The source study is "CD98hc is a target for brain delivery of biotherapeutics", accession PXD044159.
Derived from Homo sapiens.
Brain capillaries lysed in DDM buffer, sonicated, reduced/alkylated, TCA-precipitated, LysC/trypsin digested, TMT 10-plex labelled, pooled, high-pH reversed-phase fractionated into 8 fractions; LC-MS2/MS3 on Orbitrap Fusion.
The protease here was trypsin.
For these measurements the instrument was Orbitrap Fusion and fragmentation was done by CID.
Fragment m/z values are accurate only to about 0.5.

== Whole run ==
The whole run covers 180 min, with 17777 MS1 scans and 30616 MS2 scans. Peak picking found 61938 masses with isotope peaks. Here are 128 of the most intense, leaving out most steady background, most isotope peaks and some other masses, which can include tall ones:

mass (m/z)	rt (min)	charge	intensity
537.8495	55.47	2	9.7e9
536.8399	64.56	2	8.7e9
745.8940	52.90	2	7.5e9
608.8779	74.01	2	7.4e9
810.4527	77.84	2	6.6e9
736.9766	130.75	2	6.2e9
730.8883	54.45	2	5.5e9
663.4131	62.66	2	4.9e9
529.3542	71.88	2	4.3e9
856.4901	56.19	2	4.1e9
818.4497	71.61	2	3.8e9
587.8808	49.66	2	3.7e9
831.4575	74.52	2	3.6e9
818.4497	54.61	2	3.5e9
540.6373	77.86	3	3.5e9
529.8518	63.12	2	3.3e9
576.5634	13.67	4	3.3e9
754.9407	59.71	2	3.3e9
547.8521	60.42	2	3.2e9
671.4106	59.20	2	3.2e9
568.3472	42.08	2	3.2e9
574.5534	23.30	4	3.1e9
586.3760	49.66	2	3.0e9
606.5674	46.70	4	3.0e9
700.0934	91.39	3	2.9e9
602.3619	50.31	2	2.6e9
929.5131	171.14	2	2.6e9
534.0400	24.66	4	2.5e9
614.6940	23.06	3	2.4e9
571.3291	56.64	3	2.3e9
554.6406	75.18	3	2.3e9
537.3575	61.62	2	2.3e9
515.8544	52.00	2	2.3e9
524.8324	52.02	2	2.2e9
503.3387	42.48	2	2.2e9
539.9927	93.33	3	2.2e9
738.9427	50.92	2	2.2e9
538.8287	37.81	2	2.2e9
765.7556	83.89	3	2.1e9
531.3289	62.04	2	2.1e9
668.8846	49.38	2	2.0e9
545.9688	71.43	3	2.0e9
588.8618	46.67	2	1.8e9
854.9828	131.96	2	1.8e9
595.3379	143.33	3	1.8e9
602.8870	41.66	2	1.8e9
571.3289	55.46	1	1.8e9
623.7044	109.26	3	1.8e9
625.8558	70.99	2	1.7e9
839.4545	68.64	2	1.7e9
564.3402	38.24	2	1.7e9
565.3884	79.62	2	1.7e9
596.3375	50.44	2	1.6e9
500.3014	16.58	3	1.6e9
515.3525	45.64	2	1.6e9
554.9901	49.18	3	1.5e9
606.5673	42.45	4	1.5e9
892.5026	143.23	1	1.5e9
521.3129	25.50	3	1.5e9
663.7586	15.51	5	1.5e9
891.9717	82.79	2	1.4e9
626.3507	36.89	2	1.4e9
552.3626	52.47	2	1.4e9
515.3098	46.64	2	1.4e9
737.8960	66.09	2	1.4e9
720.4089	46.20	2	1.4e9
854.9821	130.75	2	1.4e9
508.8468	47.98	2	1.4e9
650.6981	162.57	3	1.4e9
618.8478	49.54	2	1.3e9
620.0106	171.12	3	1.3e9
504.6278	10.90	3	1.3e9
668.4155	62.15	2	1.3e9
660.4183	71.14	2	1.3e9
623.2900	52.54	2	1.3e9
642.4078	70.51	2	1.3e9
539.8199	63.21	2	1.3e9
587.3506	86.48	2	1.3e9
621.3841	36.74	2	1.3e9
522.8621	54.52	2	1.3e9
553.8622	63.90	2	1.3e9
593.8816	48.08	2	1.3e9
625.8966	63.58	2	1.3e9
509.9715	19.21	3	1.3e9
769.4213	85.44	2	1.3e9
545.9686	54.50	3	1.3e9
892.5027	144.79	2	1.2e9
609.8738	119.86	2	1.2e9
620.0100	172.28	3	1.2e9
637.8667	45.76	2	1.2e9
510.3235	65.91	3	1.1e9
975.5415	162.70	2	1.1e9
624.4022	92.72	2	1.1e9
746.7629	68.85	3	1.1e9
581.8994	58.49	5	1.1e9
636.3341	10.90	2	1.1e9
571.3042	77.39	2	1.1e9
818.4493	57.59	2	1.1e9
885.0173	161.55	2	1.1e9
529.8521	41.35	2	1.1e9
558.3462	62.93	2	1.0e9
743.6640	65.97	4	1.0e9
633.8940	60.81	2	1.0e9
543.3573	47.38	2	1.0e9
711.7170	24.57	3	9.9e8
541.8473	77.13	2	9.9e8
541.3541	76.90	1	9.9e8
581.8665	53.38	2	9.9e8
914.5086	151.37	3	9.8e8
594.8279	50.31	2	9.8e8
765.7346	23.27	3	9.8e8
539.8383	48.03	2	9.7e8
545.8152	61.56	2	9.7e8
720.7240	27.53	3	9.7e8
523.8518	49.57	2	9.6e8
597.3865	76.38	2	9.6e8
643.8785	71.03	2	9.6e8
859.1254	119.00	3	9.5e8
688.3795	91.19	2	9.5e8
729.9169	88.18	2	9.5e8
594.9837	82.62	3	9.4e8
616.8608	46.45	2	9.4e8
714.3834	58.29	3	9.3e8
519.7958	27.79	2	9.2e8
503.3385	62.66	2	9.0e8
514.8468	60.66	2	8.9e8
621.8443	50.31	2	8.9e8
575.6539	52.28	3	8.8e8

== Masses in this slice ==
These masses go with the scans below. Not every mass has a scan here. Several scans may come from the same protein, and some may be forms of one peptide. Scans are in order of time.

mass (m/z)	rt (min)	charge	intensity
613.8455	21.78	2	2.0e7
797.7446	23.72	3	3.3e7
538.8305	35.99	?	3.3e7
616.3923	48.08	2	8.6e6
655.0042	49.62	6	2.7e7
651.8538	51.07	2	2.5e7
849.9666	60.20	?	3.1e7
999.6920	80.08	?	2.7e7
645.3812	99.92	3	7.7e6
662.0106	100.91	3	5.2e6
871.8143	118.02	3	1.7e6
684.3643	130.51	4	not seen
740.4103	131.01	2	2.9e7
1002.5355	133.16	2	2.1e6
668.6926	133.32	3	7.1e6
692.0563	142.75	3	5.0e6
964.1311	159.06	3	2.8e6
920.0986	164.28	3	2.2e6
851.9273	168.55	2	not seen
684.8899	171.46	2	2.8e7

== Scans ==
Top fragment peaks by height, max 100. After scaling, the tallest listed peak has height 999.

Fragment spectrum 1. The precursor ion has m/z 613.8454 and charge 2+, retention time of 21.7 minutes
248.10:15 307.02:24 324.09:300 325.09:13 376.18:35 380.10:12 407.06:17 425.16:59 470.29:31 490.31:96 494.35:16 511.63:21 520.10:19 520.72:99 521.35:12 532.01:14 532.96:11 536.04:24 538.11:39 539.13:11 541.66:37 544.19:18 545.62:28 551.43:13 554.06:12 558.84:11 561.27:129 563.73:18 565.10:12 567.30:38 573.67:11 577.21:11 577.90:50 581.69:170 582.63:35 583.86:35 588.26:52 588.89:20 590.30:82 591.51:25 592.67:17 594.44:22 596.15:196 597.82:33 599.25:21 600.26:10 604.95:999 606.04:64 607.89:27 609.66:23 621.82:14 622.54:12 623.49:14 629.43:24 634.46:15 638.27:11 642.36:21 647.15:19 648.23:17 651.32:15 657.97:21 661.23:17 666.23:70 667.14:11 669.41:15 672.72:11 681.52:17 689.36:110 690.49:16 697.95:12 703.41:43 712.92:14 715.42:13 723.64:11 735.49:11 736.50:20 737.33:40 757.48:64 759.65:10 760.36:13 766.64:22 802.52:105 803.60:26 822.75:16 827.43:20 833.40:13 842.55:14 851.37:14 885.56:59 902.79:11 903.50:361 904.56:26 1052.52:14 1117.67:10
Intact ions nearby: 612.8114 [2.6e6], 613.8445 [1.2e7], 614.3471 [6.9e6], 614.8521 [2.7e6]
Possible sequences:
1. WHTLQANK[+229.1629] (confident, 99%)
Protein: Laminin subunit alpha-1 (LAMA1, P25391)
Peak assignments: b2 (324.09) | y1 (376.18) | b3 (425.16) | y2 (490.31) | y7++ (520.72) | b4 (538.11) | b4 M+1 (539.13) | y3 (561.27) | parent-H2O++ (604.95) | b5 (666.23) | b5 M+1 (667.14) | y4 (689.36) | y4 M+1 (690.49) | b6 (737.33) | y5 (802.52) | y5 M+1 (803.60) | y6-H2O (885.56) | y6 (903.50) | y6 M+1 (904.56)

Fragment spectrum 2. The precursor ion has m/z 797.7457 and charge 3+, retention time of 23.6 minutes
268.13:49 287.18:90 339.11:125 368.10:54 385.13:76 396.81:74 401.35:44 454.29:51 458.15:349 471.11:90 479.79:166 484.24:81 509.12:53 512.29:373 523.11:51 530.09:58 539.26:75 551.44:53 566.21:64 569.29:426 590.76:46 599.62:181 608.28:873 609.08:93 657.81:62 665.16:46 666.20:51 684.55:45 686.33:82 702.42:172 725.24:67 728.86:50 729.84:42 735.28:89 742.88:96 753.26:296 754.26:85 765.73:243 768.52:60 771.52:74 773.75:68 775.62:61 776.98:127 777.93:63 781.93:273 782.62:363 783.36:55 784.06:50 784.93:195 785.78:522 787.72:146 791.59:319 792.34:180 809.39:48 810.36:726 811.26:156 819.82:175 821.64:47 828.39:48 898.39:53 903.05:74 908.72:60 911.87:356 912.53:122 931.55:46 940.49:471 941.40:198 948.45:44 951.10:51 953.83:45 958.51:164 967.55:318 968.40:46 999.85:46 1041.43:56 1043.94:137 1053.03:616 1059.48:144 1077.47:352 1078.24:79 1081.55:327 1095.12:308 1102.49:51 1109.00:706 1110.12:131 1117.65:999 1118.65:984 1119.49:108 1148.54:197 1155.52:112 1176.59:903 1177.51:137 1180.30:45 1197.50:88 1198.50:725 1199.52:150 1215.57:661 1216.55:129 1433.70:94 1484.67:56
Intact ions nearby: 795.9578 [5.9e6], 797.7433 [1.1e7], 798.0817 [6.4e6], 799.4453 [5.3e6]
Possible sequences:
1. [+229.1629]-GPQGPSGPP[+15.9949]GVP[+15.9949]GSP[+15.9949]GSSRP[+15.9949]GLR (leaning, 75%)
Protein: Collagen alpha-3(IV) chain (COL4A3, Q01955), if the peptide is right
Peak assignments: b1 (287.18) | y4 (458.15) | y9++ (479.79) | a3 (484.24) | b3 (512.29) | b4 (569.29) | y12++ (608.28) | y13++ (657.81) | b5 (666.20) | y14++ (686.33) | y22+++ (702.42) | b6-H2O (735.28) | y15++ (742.88) | b6 (753.26) | b6 M+1 (754.26) | b15++ (773.75) | y16++ (791.59) | b7 (810.36) | b7 M+1 (811.26) | y17++ (819.82) | y8-NH3 (828.39) | y19++ (911.87) | y20++ (940.49) | y9 (958.51) | b19++ (967.55) | y22++ (1053.03) | b10-H2O (1059.48) | b10 (1077.47) | y11 (1102.49) | b22++ (1109.00) | b11 (1176.59) | b11 M+1 (1177.51) | y12-H2O (1197.50) | y12 (1215.57) | y12 M+1 (1216.55) | b14 (1433.70) | y15 (1484.67)

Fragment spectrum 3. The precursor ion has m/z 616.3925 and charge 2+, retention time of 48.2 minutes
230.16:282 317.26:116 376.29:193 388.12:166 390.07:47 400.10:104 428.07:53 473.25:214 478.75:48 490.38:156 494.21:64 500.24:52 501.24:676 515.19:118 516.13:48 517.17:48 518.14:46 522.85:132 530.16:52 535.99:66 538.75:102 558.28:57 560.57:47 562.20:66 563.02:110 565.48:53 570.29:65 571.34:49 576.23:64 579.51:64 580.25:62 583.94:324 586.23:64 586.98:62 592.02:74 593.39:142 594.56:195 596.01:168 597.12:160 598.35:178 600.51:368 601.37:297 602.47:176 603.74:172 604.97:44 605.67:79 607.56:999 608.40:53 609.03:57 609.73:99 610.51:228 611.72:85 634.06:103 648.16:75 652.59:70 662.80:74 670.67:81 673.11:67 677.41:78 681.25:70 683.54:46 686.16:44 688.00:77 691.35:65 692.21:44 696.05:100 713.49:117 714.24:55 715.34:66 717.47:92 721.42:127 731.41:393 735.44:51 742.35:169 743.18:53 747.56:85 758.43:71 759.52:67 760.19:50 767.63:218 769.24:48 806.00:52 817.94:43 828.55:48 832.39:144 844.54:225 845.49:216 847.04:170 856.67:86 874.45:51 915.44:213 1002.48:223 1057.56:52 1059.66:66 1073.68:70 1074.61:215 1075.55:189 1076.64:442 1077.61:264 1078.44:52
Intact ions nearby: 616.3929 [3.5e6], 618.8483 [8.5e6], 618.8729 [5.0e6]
Possible sequences:
1. [+229.1629]-SALIQNK[+229.1629] (doubtful, 30%)
Protein: BBSome complex member BBS5 (BBS5, Q8N3I7), if the peptide is right
Peak assignments: b1 (317.26) | y1 (376.29) | b2 (388.12) | a3 or y2-NH3 (473.25) | y2 (490.38) | b3 (501.24) | y3-H2O (600.51) | parent-H2O++ (607.56) | y4 (731.41) | b5 (742.35) | b5 M+1 (743.18) | y5 (844.54) | y6 (915.44)

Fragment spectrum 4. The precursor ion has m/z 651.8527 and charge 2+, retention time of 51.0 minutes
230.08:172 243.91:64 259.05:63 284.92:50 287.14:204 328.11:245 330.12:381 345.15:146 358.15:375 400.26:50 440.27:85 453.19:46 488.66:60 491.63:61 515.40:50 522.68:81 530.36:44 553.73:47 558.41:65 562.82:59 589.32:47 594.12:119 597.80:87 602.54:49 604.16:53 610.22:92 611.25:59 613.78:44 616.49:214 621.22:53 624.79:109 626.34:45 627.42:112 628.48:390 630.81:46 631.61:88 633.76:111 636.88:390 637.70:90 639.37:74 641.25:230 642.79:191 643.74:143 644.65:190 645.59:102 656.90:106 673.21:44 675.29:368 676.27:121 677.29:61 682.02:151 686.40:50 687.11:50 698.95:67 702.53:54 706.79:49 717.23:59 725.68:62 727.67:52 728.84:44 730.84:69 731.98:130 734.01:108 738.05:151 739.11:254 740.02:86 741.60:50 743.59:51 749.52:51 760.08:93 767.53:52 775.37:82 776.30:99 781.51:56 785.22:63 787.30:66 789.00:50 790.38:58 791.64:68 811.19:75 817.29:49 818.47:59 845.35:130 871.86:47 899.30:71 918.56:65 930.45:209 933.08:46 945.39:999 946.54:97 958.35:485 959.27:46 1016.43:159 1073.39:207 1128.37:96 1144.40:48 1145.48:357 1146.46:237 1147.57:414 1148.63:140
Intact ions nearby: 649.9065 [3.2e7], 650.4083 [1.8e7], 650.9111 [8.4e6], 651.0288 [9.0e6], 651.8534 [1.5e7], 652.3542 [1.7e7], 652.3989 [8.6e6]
Possible sequences:
1. [+229.1629]-GAP[+15.9949]GFP[+15.9949]GLP[+15.9949]GR (leaning, 70%)
Protein: Collagen alpha-3(IV) chain (COL4A3, Q01955), if the peptide is right
Peak assignments: a1 (259.05) | b1 (287.14) | y3-NH3 (328.11) | a2 (330.12) | y3 (345.15) | b2 (358.15) | y4-H2O (440.27) | b3-H2O (453.19) | y6 (628.48) | parent-H2O++ (642.79) | b5 (675.29) | b5 M+1 (676.27) | y7 (775.37) | b7 (845.35) | a8 (930.45) | y9 (945.39) | y9 M+1 (946.54) | b8 (958.35) | b8 M+1 (959.27) | y10 (1016.43) | b10 (1128.37)

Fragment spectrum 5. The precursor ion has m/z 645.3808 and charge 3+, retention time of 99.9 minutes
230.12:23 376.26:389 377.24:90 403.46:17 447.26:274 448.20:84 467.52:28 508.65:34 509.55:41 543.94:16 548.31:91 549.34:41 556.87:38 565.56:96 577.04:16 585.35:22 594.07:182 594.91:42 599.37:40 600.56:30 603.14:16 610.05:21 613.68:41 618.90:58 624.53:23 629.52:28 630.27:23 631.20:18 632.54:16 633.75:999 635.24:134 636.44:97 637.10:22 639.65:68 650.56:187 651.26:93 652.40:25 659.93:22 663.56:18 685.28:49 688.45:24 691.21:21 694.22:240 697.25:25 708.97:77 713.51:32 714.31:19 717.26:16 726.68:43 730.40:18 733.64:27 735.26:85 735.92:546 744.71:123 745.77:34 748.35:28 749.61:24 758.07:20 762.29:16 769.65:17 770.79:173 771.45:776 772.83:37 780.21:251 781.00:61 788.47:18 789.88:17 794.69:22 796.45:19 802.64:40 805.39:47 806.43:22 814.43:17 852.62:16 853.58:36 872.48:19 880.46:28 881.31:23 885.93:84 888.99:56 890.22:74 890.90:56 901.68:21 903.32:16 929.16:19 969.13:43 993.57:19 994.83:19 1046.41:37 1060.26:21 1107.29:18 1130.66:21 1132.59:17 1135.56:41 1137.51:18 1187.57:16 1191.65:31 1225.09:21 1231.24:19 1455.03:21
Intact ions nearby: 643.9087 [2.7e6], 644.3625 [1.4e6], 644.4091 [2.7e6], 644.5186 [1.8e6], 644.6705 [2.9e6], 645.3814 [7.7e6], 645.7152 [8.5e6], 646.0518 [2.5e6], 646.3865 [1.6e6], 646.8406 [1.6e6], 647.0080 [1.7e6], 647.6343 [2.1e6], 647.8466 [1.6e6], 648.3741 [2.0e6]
Possible sequences:
1. [+229.1629]-TSSQNGVLLGISTAK[+229.1629] (confident, 99%)
Protein: Laminin subunit alpha-1 (LAMA1, P25391)
Peak assignments: y1 (376.26) | y1 M+1 (377.24) | y2 (447.26) | y2 M+1 (448.20) | y3 (548.31) | y3 M+1 (549.34) | b9++ (565.56) | b10++ (594.07) | y4 (635.24) | b11++ (650.56) | y11++ (651.26) | b12++ (694.22) | b13-H2O++ (735.26) | b13++ (744.71) | y5 (748.35) | b14-H2O++ (770.79) | b14++ (780.21) | y14++ (802.64) | y6 (805.39) | y6 M+1 (806.43) | y9 (1130.66)

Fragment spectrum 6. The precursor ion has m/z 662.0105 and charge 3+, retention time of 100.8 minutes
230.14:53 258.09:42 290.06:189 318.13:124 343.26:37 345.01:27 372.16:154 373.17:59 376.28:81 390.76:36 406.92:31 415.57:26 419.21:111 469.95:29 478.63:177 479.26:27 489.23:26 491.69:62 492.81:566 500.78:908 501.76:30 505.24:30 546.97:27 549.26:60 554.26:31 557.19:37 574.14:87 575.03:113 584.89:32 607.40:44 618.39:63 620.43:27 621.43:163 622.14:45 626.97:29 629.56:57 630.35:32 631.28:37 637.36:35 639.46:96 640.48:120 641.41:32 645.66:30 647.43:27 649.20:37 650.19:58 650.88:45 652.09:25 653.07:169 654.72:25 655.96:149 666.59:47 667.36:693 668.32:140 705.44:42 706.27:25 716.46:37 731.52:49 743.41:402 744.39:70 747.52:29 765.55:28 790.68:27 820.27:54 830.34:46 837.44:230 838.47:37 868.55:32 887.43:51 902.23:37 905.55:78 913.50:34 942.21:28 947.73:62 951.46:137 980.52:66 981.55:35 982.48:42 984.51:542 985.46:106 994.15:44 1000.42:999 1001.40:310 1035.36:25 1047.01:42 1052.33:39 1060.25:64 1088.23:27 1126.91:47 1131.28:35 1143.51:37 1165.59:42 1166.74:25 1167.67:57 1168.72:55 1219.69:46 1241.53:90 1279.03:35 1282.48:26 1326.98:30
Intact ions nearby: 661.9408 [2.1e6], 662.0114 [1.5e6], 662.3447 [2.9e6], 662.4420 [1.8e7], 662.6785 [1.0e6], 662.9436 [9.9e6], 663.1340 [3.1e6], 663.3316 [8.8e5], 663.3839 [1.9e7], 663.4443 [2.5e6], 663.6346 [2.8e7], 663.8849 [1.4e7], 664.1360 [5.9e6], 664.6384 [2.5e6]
Possible sequences:
1. [+229.1629]-GPP[+15.9949]GLP[+15.9949]GFP[+15.9949]GSP[+15.9949]GPMGIR (leaning, 70%)
Protein: Collagen alpha-3(IV) chain (COL4A3, Q01955), if the peptide is right
Peak assignments: y7++ (372.16) | b7++ (419.21) | b3-H2O (479.26) | b8++ (492.81) | y10++ (500.78) | b9++ (549.26) | b4 (554.26) | y11++ (574.14) | b11++ (621.43) | a5 (639.46) | parent-H2O+++ (655.96) | b5 (667.36) | b5 M+1 (668.32) | y7 (743.41) | y8 (830.34) | b7 (837.44) | b7 M+1 (838.47) | y9 (887.43) | b8 (984.51) | b8 M+1 (985.46) | y10 (1000.42) | y10 M+1 (1001.40) | b11 (1241.53)

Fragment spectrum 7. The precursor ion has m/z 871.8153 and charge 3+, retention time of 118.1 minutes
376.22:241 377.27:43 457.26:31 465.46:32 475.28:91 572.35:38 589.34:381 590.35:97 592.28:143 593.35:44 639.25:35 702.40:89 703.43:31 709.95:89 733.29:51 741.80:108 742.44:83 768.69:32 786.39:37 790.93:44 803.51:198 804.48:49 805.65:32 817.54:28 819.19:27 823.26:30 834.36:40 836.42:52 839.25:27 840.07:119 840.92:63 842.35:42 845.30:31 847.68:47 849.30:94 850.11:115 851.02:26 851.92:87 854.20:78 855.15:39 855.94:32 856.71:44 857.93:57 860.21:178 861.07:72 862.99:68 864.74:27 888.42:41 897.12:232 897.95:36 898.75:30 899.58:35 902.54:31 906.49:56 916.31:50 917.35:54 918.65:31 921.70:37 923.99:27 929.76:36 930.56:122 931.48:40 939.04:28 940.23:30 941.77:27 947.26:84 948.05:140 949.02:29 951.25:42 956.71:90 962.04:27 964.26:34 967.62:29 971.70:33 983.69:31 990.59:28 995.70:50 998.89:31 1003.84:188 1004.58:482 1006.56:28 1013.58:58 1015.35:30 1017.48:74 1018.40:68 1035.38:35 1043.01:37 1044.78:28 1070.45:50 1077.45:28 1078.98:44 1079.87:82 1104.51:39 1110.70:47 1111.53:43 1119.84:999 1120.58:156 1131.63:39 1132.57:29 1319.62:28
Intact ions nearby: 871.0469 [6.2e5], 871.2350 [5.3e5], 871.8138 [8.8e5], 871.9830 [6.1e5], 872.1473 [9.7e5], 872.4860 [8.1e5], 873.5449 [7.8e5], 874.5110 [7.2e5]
Possible sequences:
1. [+229.1629]-AYQPQISSTNYNTLTLNVK[+229.1629] (confident, 99%)
Protein: Laminin subunit alpha-1 (LAMA1, P25391)
Peak assignments: y1 (376.22) | y1 M+1 (377.27) | y2 (475.28) | y3-NH3 (572.35) | y3 (589.34) | y3 M+1 (590.35) | b3 (592.28) | b3 M+1 (593.35) | y4 (702.40) | y4 M+1 (703.43) | b11++ (741.80) | y5 (803.51) | y5 M+1 (804.48) | b13++ (849.30) | b14-H2O++ (897.12) | b6 (930.56) | b6 M+1 (931.48) | b15++ (956.71) | b7 (1017.48) | b8 (1104.51) | b18++ (1119.84) | y8 (1131.63) | y8 M+1 (1132.57) | b10 (1319.62)

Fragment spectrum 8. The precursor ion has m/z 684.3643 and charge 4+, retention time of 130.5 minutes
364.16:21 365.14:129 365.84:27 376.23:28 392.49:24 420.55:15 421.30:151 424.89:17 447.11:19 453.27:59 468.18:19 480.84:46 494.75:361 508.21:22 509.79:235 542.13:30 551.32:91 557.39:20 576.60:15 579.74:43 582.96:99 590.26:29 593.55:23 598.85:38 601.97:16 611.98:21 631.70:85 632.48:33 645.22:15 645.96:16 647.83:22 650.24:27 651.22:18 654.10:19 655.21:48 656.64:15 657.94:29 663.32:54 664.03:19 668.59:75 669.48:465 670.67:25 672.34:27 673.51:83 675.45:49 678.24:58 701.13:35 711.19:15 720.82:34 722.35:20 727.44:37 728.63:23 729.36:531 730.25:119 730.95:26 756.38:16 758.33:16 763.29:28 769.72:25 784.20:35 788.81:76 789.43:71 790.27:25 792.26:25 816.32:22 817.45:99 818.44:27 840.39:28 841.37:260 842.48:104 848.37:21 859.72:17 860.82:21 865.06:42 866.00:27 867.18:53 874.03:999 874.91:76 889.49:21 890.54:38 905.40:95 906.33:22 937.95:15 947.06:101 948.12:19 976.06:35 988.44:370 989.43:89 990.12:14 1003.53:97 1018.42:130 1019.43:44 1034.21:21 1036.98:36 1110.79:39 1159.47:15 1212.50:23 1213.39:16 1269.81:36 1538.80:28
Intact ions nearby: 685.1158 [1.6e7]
Possible sequences:
1. [+229.1629]-GPTGIEGFP[+15.9949]GPP[+15.9949]GLP[+15.9949]GAIIPGQTGNR (doubtful, 35%)
Protein: Collagen alpha-3(IV) chain (COL4A3, Q01955), if the peptide is right
Peak assignments: y7++ (365.14) | b7++ (421.30) | b8++ (494.75) | b9++ (551.32) | y7 (729.36) | y7 M+1 (730.25) | y16++ (788.81) | y17++ or b15-H2O++ (817.45) | b7 (841.37) | y18++ (874.03) | b17++ (890.54) | b18++ (947.06) | y20++ (976.06) | b8 (988.44) | b8 M+1 (989.43) | b19++ (1003.53) | b14 (1538.80)

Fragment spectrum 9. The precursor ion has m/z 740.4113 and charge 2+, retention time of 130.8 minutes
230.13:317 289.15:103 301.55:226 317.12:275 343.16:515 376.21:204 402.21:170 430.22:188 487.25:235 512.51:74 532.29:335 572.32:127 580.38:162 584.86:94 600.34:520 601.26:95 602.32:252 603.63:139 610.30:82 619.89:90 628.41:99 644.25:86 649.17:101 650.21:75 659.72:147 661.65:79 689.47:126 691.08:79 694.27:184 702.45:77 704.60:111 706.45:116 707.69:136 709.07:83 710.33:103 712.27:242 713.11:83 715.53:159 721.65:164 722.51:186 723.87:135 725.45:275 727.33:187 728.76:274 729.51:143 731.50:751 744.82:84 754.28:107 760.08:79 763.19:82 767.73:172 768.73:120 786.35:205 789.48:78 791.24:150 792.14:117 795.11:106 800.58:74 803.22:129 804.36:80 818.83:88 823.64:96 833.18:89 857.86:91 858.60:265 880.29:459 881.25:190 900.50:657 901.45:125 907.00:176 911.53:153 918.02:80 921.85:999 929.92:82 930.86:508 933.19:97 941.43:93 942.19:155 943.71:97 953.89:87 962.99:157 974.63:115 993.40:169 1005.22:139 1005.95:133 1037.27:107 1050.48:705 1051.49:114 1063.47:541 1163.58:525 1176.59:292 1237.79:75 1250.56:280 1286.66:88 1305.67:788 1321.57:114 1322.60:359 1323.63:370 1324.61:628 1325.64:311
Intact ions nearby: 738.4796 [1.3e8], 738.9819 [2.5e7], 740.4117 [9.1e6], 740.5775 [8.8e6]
Possible sequences:
1. [+229.1629]-SIGLWNYIER (confident, 99%)
Protein: Laminin subunit alpha-1 (LAMA1, P25391)
Peak assignments: a1 (289.15) | b1 (317.12) | a2 (402.21) | b2 (430.22) | b3 (487.25) | a4 (572.32) | y4 (580.38) | b4 (600.34) | b4 M+1 (601.26) | y5 (694.27) | parent-H2O++ (731.50) | b5 (786.35) | y6 (880.29) | y6 M+1 (881.25) | b6 (900.50) | b6 M+1 (901.45) | y7 (993.40) | y8 (1050.48) | y8 M+1 (1051.49) | b7 (1063.47) | y9 (1163.58) | b8 (1176.59) | b9 (1305.67)

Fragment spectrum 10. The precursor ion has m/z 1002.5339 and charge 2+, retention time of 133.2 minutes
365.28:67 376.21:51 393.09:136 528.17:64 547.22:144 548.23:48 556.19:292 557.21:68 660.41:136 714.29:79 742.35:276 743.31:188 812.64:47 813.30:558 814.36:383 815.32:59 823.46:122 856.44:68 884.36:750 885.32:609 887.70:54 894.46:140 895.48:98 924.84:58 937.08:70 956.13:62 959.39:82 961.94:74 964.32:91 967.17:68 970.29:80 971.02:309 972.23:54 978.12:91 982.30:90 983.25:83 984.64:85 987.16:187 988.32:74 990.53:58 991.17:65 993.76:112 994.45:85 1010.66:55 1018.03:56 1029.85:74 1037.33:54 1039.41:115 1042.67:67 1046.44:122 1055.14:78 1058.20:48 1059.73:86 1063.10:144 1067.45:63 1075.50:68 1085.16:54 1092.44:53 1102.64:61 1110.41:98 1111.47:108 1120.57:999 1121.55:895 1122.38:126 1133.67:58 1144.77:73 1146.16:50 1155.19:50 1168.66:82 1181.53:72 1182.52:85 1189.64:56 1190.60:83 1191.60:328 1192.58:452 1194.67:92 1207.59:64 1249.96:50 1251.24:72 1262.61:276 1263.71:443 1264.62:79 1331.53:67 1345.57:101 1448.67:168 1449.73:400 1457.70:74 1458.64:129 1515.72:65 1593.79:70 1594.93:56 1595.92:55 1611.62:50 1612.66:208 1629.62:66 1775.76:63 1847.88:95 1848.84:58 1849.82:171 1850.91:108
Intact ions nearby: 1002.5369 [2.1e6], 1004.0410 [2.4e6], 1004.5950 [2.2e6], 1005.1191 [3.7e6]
Possible sequences:
1. [+229.1629]-YYWAAPEAYLGNK[+229.1629] (confident, 99%)
Protein: Laminin subunit alpha-1 (LAMA1, P25391)
Peak assignments: a1 (365.28) | y1 (376.21) | b1 (393.09) | a2 (528.17) | y3 (547.22) | y3 M+1 (548.23) | b2 (556.19) | b2 M+1 (557.21) | y4 (660.41) | a3 (714.29) | b3 (742.35) | b4 (813.30) | y5 (823.46) | a5 (856.44) | b5 (884.36) | y6 (894.46) | y6 M+1 (895.48) | parent-H2O++ (993.76) | parent-NH3++ (994.45) | b7-H2O (1092.44) | y8-H2O (1102.64) | b7 (1110.41) | y8 (1120.57) | y8 M+1 (1121.55) | b8 (1181.53) | y9 (1191.60) | y10 (1262.61) | y11 (1448.67) | b10 (1457.70) | y12-H2O (1593.79) | y12-H2O M+1 (1594.93)

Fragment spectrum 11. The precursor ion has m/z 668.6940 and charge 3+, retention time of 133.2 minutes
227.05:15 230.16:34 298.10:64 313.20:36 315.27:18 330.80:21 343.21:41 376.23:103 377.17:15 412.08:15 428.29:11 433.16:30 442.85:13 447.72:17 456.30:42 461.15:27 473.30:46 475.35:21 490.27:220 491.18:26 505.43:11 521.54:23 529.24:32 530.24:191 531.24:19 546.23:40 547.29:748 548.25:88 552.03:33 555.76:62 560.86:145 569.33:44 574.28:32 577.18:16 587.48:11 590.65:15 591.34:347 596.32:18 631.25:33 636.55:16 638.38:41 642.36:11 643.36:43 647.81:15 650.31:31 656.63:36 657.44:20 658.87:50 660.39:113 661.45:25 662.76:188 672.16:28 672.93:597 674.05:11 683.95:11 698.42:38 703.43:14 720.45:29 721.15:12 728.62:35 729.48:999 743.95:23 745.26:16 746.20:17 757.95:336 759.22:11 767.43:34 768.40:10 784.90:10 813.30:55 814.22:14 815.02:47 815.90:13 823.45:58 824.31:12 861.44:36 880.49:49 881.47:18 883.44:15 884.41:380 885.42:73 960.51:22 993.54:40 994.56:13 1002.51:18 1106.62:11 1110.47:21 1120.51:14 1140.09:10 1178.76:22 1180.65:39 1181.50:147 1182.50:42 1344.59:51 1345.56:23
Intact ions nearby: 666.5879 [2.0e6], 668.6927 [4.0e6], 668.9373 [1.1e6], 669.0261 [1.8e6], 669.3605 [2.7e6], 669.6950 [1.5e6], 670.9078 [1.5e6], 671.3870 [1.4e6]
Same neutral mass as scan 10, at another charge and at about the same time. The peaks in common include scan 10's b4, b5, b7, b8, y1, y3, y4 and y5.
Possible sequences:
1. [+229.1629]-YYWAAPEAYLGNK[+229.1629] (confident, 99%)
Protein: Laminin subunit alpha-1 (LAMA1, P25391)
Peak assignments: y4++ (330.80) | y1 (376.23) | y1 M+1 (377.17) | y2-NH3 (473.30) | y2 (490.27) | y3-H2O (529.24) | y3-NH3 (530.24) | y3-NH3 M+1 (531.24) | y3 (547.29) | y3 M+1 (548.25) | b7++ (555.76) | y8++ (560.86) | b8++ (591.34) | y4-NH3 (643.36) | y4 (660.39) | y4 M+1 (661.45) | parent-H2O+++ (662.76) | b9++ (672.93) | b10-H2O++ (720.45) | b10++ (729.48) | b11++ (757.95) | b4 (813.30) | b4 M+1 (814.22) | b12++ (815.02) | y5 (823.45) | y5 M+1 (824.31) | b5 (884.41) | b5 M+1 (885.42) | b7 (1110.47) | b8 (1181.50) | b8 M+1 (1182.50) | b9 (1344.59) | b9 M+1 (1345.56)

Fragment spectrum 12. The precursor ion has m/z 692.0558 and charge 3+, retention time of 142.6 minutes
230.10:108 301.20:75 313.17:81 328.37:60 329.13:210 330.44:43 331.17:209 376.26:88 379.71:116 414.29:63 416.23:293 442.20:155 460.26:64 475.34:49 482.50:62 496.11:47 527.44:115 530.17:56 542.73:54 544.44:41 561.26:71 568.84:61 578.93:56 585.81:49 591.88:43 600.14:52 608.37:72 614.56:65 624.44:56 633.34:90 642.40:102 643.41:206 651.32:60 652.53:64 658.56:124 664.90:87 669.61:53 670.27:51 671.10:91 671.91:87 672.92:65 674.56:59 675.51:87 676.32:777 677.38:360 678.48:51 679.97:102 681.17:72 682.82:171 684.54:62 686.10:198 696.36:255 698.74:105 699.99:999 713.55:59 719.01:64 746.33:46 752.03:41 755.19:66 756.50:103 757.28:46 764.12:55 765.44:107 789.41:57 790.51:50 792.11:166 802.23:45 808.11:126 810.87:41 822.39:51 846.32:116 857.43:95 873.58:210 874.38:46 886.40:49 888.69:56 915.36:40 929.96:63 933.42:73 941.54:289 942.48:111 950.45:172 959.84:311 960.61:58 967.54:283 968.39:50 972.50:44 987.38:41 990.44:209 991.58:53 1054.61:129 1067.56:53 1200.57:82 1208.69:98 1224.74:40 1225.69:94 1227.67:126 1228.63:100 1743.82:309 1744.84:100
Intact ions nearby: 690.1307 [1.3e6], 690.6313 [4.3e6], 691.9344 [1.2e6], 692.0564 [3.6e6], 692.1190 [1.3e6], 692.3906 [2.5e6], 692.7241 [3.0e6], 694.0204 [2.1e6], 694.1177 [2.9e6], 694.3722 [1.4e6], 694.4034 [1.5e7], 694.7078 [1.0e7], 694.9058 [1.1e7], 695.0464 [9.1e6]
Possible sequences:
1. [+229.1629]-VMTDLGSGPITLLTDRR (confident, 99%)
Protein: Laminin subunit alpha-1 (LAMA1, P25391)
Peak assignments: a1 (301.20) | y2-H2O (313.17) | b1 (329.13) | y2 (331.17) | b2-H2O (442.20) | b2 (460.26) | y4-NH3 (530.17) | y9++ (542.73) | b9++ (544.44) | b3 (561.26) | b10-H2O++ (591.88) | y12++ (643.41) | b11++ (651.32) | b4 (676.32) | b4 M+1 (677.38) | parent-H2O+++ (686.10) | b12-H2O++ (698.74) | y13++ (699.99) | b5 (789.41) | y15++ (808.11) | b6 (846.32) | y7-NH3 (857.43) | y16++ (873.58) | b7-H2O (915.36) | b7 (933.42) | b16-H2O++ (941.54) | b16++ (950.45) | b8-H2O (972.50) | y8 (987.38) | b8 (990.44) | b8 M+1 (991.58) | y9-NH3 (1067.56) | b10 (1200.57) | b15 (1743.82) | b15 M+1 (1744.84)

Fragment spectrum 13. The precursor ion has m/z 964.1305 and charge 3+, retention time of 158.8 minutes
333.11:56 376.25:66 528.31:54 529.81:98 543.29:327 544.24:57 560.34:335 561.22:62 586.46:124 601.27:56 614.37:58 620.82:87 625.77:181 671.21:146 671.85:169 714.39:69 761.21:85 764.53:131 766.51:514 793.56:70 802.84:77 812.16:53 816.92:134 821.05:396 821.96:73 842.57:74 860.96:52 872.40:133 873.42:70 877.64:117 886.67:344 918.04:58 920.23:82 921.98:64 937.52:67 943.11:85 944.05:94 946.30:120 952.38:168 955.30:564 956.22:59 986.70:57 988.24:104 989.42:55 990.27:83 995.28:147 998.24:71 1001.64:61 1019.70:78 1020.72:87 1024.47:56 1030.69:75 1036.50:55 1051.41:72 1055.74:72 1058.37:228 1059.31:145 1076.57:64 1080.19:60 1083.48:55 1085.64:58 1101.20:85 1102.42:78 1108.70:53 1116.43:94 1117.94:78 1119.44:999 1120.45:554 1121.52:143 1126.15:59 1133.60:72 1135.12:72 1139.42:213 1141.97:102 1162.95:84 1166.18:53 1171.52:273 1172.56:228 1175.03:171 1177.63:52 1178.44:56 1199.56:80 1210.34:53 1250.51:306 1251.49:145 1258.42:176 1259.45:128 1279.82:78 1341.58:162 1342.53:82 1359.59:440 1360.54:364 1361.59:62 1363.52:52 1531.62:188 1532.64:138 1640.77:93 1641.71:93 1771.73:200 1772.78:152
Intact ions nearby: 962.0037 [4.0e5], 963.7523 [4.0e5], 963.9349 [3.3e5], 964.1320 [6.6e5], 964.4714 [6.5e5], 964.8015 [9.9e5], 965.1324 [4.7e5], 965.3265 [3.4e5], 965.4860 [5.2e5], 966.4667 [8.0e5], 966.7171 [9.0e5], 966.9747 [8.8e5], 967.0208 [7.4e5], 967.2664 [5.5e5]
Possible sequences:
1. [+229.1629]-NDYSYWLSTPALMPM[+15.9949]NM[+15.9949]APITGR (confident, 98%)
Protein: Collagen alpha-3(IV) chain (COL4A3, Q01955)
Peak assignments: y3 (333.11) | b6++ (529.81) | y5 (543.29) | y5 M+1 (544.24) | y10++ (560.34) | y6 (614.37) | y11++ (625.77) | y7 (761.21) | b11++ (764.53) | y14++ (766.51) | y15++ (816.92) | b12++ (821.05) | b5 (872.40) | b5 M+1 (873.42) | b13-H2O++ (877.64) | b13++ (886.67) | b6 (1058.37) | b6 M+1 (1059.31) | y10 (1119.44) | y10 M+1 (1120.45) | y20++ (1135.12) | b17++ (1139.42) | b7 (1171.52) | b7 M+1 (1172.56) | b18++ (1175.03) | y11 (1250.51) | y11 M+1 (1251.49) | b8 (1258.42) | b8 M+1 (1259.45) | b9-H2O (1341.58) | b9 (1359.59) | b9 M+1 (1360.54) | y12 (1363.52) | y14 (1531.62) | y14 M+1 (1532.64) | b12 (1640.77) | b12 M+1 (1641.71) | b13 (1771.73) | b13 M+1 (1772.78)

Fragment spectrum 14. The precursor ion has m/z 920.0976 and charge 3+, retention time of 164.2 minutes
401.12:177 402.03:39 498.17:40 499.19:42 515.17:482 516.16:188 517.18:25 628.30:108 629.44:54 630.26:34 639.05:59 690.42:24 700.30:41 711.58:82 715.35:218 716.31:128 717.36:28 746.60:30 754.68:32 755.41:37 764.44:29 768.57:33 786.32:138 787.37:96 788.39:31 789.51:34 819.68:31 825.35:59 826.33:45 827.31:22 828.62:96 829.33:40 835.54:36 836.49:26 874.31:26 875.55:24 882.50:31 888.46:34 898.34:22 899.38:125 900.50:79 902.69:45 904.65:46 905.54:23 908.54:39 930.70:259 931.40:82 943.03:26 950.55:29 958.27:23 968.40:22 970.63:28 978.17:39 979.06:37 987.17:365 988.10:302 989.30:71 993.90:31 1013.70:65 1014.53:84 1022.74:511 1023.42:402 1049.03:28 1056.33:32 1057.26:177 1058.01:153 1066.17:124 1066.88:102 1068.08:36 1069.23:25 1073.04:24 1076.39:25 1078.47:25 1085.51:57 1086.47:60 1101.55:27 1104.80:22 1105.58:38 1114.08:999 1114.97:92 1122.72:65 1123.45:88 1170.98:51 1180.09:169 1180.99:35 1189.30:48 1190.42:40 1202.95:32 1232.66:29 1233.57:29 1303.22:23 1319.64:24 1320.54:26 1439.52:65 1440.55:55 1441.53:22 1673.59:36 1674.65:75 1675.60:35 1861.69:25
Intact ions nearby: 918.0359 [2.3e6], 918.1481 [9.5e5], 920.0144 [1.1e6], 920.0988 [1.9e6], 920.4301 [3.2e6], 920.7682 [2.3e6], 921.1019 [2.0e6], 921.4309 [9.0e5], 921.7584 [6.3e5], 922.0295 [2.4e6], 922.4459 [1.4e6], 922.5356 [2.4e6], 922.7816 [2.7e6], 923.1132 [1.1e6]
Possible sequences:
1. [+229.1629]-GTC[+57.0215]NYYSNSYSFWLASLNPER (confident, 99%)
Protein: Collagen alpha-3(IV) chain (COL4A3, Q01955)
Peak assignments: y3 (401.12) | y3 M+1 (402.03) | y4-NH3 (498.17) | y4 (515.17) | y4 M+1 (516.16) | y5 (628.30) | y5 M+1 (629.44) | y6 (715.35) | y6 M+1 (716.31) | y7 (786.32) | b5 (825.35) | y8 (899.38) | y8 M+1 (900.50) | b13++ (930.70) | b14++ (987.17) | b15++ (1022.74) | y17++ (1049.03) | b16++ (1066.17) | y9 (1085.51) | y10 (1232.66) | y11 (1319.64) | b10 (1439.52) | b10 M+1 (1440.55) | b12 (1673.59)

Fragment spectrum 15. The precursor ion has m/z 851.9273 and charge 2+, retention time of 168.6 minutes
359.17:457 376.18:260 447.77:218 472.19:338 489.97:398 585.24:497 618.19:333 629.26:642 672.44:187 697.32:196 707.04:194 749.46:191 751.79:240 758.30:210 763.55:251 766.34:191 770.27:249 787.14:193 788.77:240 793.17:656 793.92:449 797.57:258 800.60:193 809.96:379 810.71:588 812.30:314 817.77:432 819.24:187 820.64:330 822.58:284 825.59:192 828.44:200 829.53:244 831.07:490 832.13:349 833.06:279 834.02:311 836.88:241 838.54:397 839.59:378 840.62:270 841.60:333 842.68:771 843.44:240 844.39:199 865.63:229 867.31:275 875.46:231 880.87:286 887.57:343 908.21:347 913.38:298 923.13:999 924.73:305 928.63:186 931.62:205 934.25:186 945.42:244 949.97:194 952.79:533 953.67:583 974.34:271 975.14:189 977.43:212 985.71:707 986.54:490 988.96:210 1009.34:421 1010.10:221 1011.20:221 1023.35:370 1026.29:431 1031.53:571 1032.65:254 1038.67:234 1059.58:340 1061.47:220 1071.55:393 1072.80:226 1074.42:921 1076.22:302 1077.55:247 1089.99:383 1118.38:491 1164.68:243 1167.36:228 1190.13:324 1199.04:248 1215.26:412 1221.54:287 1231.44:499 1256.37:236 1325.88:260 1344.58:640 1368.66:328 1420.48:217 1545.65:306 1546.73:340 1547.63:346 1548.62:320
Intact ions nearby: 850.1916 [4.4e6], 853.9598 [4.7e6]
Possible sequences:
1. [+229.1629]-EILSC[+57.0215]LEFFC[+57.0215]R (confident, 99%)
Protein: Apolipoprotein L domain-containing protein 1 (APOLD1, Q96LR9)
Peak assignments: b1 (359.17) | b2 (472.19) | b3 (585.24) | y4 (629.26) | b4 (672.44) | y5 (758.30) | parent-H2O++ (842.68) | b6 (945.42) | y7 (1031.53) | y7 M+1 (1032.65) | b7 (1074.42) | y8 (1118.38) | b8 (1221.54) | y9 (1231.44) | y10 (1344.58) | b9 (1368.66)

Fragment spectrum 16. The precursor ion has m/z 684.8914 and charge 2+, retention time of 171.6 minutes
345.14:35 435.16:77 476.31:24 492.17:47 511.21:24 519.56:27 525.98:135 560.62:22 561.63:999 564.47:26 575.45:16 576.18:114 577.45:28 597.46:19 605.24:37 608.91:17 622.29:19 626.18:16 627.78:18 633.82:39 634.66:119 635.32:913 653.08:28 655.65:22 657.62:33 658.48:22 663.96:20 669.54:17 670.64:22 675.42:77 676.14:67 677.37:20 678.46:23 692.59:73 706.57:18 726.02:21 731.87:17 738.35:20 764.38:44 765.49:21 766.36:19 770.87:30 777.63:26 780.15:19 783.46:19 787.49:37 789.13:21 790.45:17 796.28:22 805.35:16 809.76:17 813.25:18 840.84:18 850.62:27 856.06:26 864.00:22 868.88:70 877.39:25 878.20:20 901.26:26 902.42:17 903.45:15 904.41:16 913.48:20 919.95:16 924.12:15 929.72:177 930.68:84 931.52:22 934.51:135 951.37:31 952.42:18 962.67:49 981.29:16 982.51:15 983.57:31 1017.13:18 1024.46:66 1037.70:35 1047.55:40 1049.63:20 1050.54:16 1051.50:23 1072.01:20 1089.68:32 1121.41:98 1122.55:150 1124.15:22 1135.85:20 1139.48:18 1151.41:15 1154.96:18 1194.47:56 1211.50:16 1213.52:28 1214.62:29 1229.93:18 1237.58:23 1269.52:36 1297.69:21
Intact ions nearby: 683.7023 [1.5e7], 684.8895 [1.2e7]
Possible sequences:
1. [+229.1629]-DFLSIELFR (fairly confident, 90%)
Protein: Laminin subunit alpha-1 (LAMA1, P25391)
Peak assignments: b1 (345.14) | y3 (435.16) | b2 (492.17) | b3 (605.24) | y6 (764.38) | y6 M+1 (765.49) | y7 (877.39) | b6 (934.51) | y8 (1024.46) | b7 (1047.55)

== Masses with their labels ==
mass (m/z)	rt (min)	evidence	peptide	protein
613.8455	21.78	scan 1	WHTLQANK[+229.1629]	LAMA1
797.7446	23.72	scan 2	[+229.1629]-GPQGPSGPP[+15.9949]GVP[+15.9949]GSP[+15.9949]GSSRP[+15.9949]GLR (uncertain)	COL4A3, if the peptide is right
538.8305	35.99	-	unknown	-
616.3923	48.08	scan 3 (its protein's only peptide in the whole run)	[+229.1629]-SALIQNK[+229.1629] (only a guess)	BBS5, if the peptide is right (rests on one peptide)
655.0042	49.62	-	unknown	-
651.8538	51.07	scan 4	[+229.1629]-GAP[+15.9949]GFP[+15.9949]GLP[+15.9949]GR (uncertain)	COL4A3, if the peptide is right
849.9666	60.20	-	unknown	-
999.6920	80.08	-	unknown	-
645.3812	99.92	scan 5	[+229.1629]-TSSQNGVLLGISTAK[+229.1629]	LAMA1
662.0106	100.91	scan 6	[+229.1629]-GPP[+15.9949]GLP[+15.9949]GFP[+15.9949]GSP[+15.9949]GPMGIR (uncertain)	COL4A3, if the peptide is right
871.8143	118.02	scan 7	[+229.1629]-AYQPQISSTNYNTLTLNVK[+229.1629]	LAMA1
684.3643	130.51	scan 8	[+229.1629]-GPTGIEGFP[+15.9949]GPP[+15.9949]GLP[+15.9949]GAIIPGQTGNR (only a guess)	COL4A3, if the peptide is right
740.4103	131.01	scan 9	[+229.1629]-SIGLWNYIER	LAMA1
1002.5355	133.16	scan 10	[+229.1629]-YYWAAPEAYLGNK[+229.1629]	LAMA1
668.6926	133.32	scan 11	[+229.1629]-YYWAAPEAYLGNK[+229.1629]	LAMA1
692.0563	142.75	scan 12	[+229.1629]-VMTDLGSGPITLLTDRR	LAMA1
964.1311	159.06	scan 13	[+229.1629]-NDYSYWLSTPALMPM[+15.9949]NM[+15.9949]APITGR	COL4A3
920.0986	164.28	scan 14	[+229.1629]-GTC[+57.0215]NYYSNSYSFWLASLNPER	COL4A3
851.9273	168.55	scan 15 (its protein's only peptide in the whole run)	[+229.1629]-EILSC[+57.0215]LEFFC[+57.0215]R	APOLD1 (rests on one peptide)
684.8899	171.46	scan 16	[+229.1629]-DFLSIELFR	LAMA1

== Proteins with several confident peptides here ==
- Scans 1, 5, 7, 9, 10, 11, 12 and 16: 7 peptides of Laminin subunit alpha-1 (LAMA1, P25391). These scans cover residues 567-579, 2129-2147, 2281-2290, 2352-2360, 2365-2381, 2922-2936 and 2977-2984 of its 3075 residues.
- Scans 13 and 14: 2 peptides of Collagen alpha-3(IV) chain (COL4A3, Q01955). These scans cover residues 1517-1539 and 1620-1640 of its 1670 residues. Scans 2, 4, 6 and 8 may belong here too.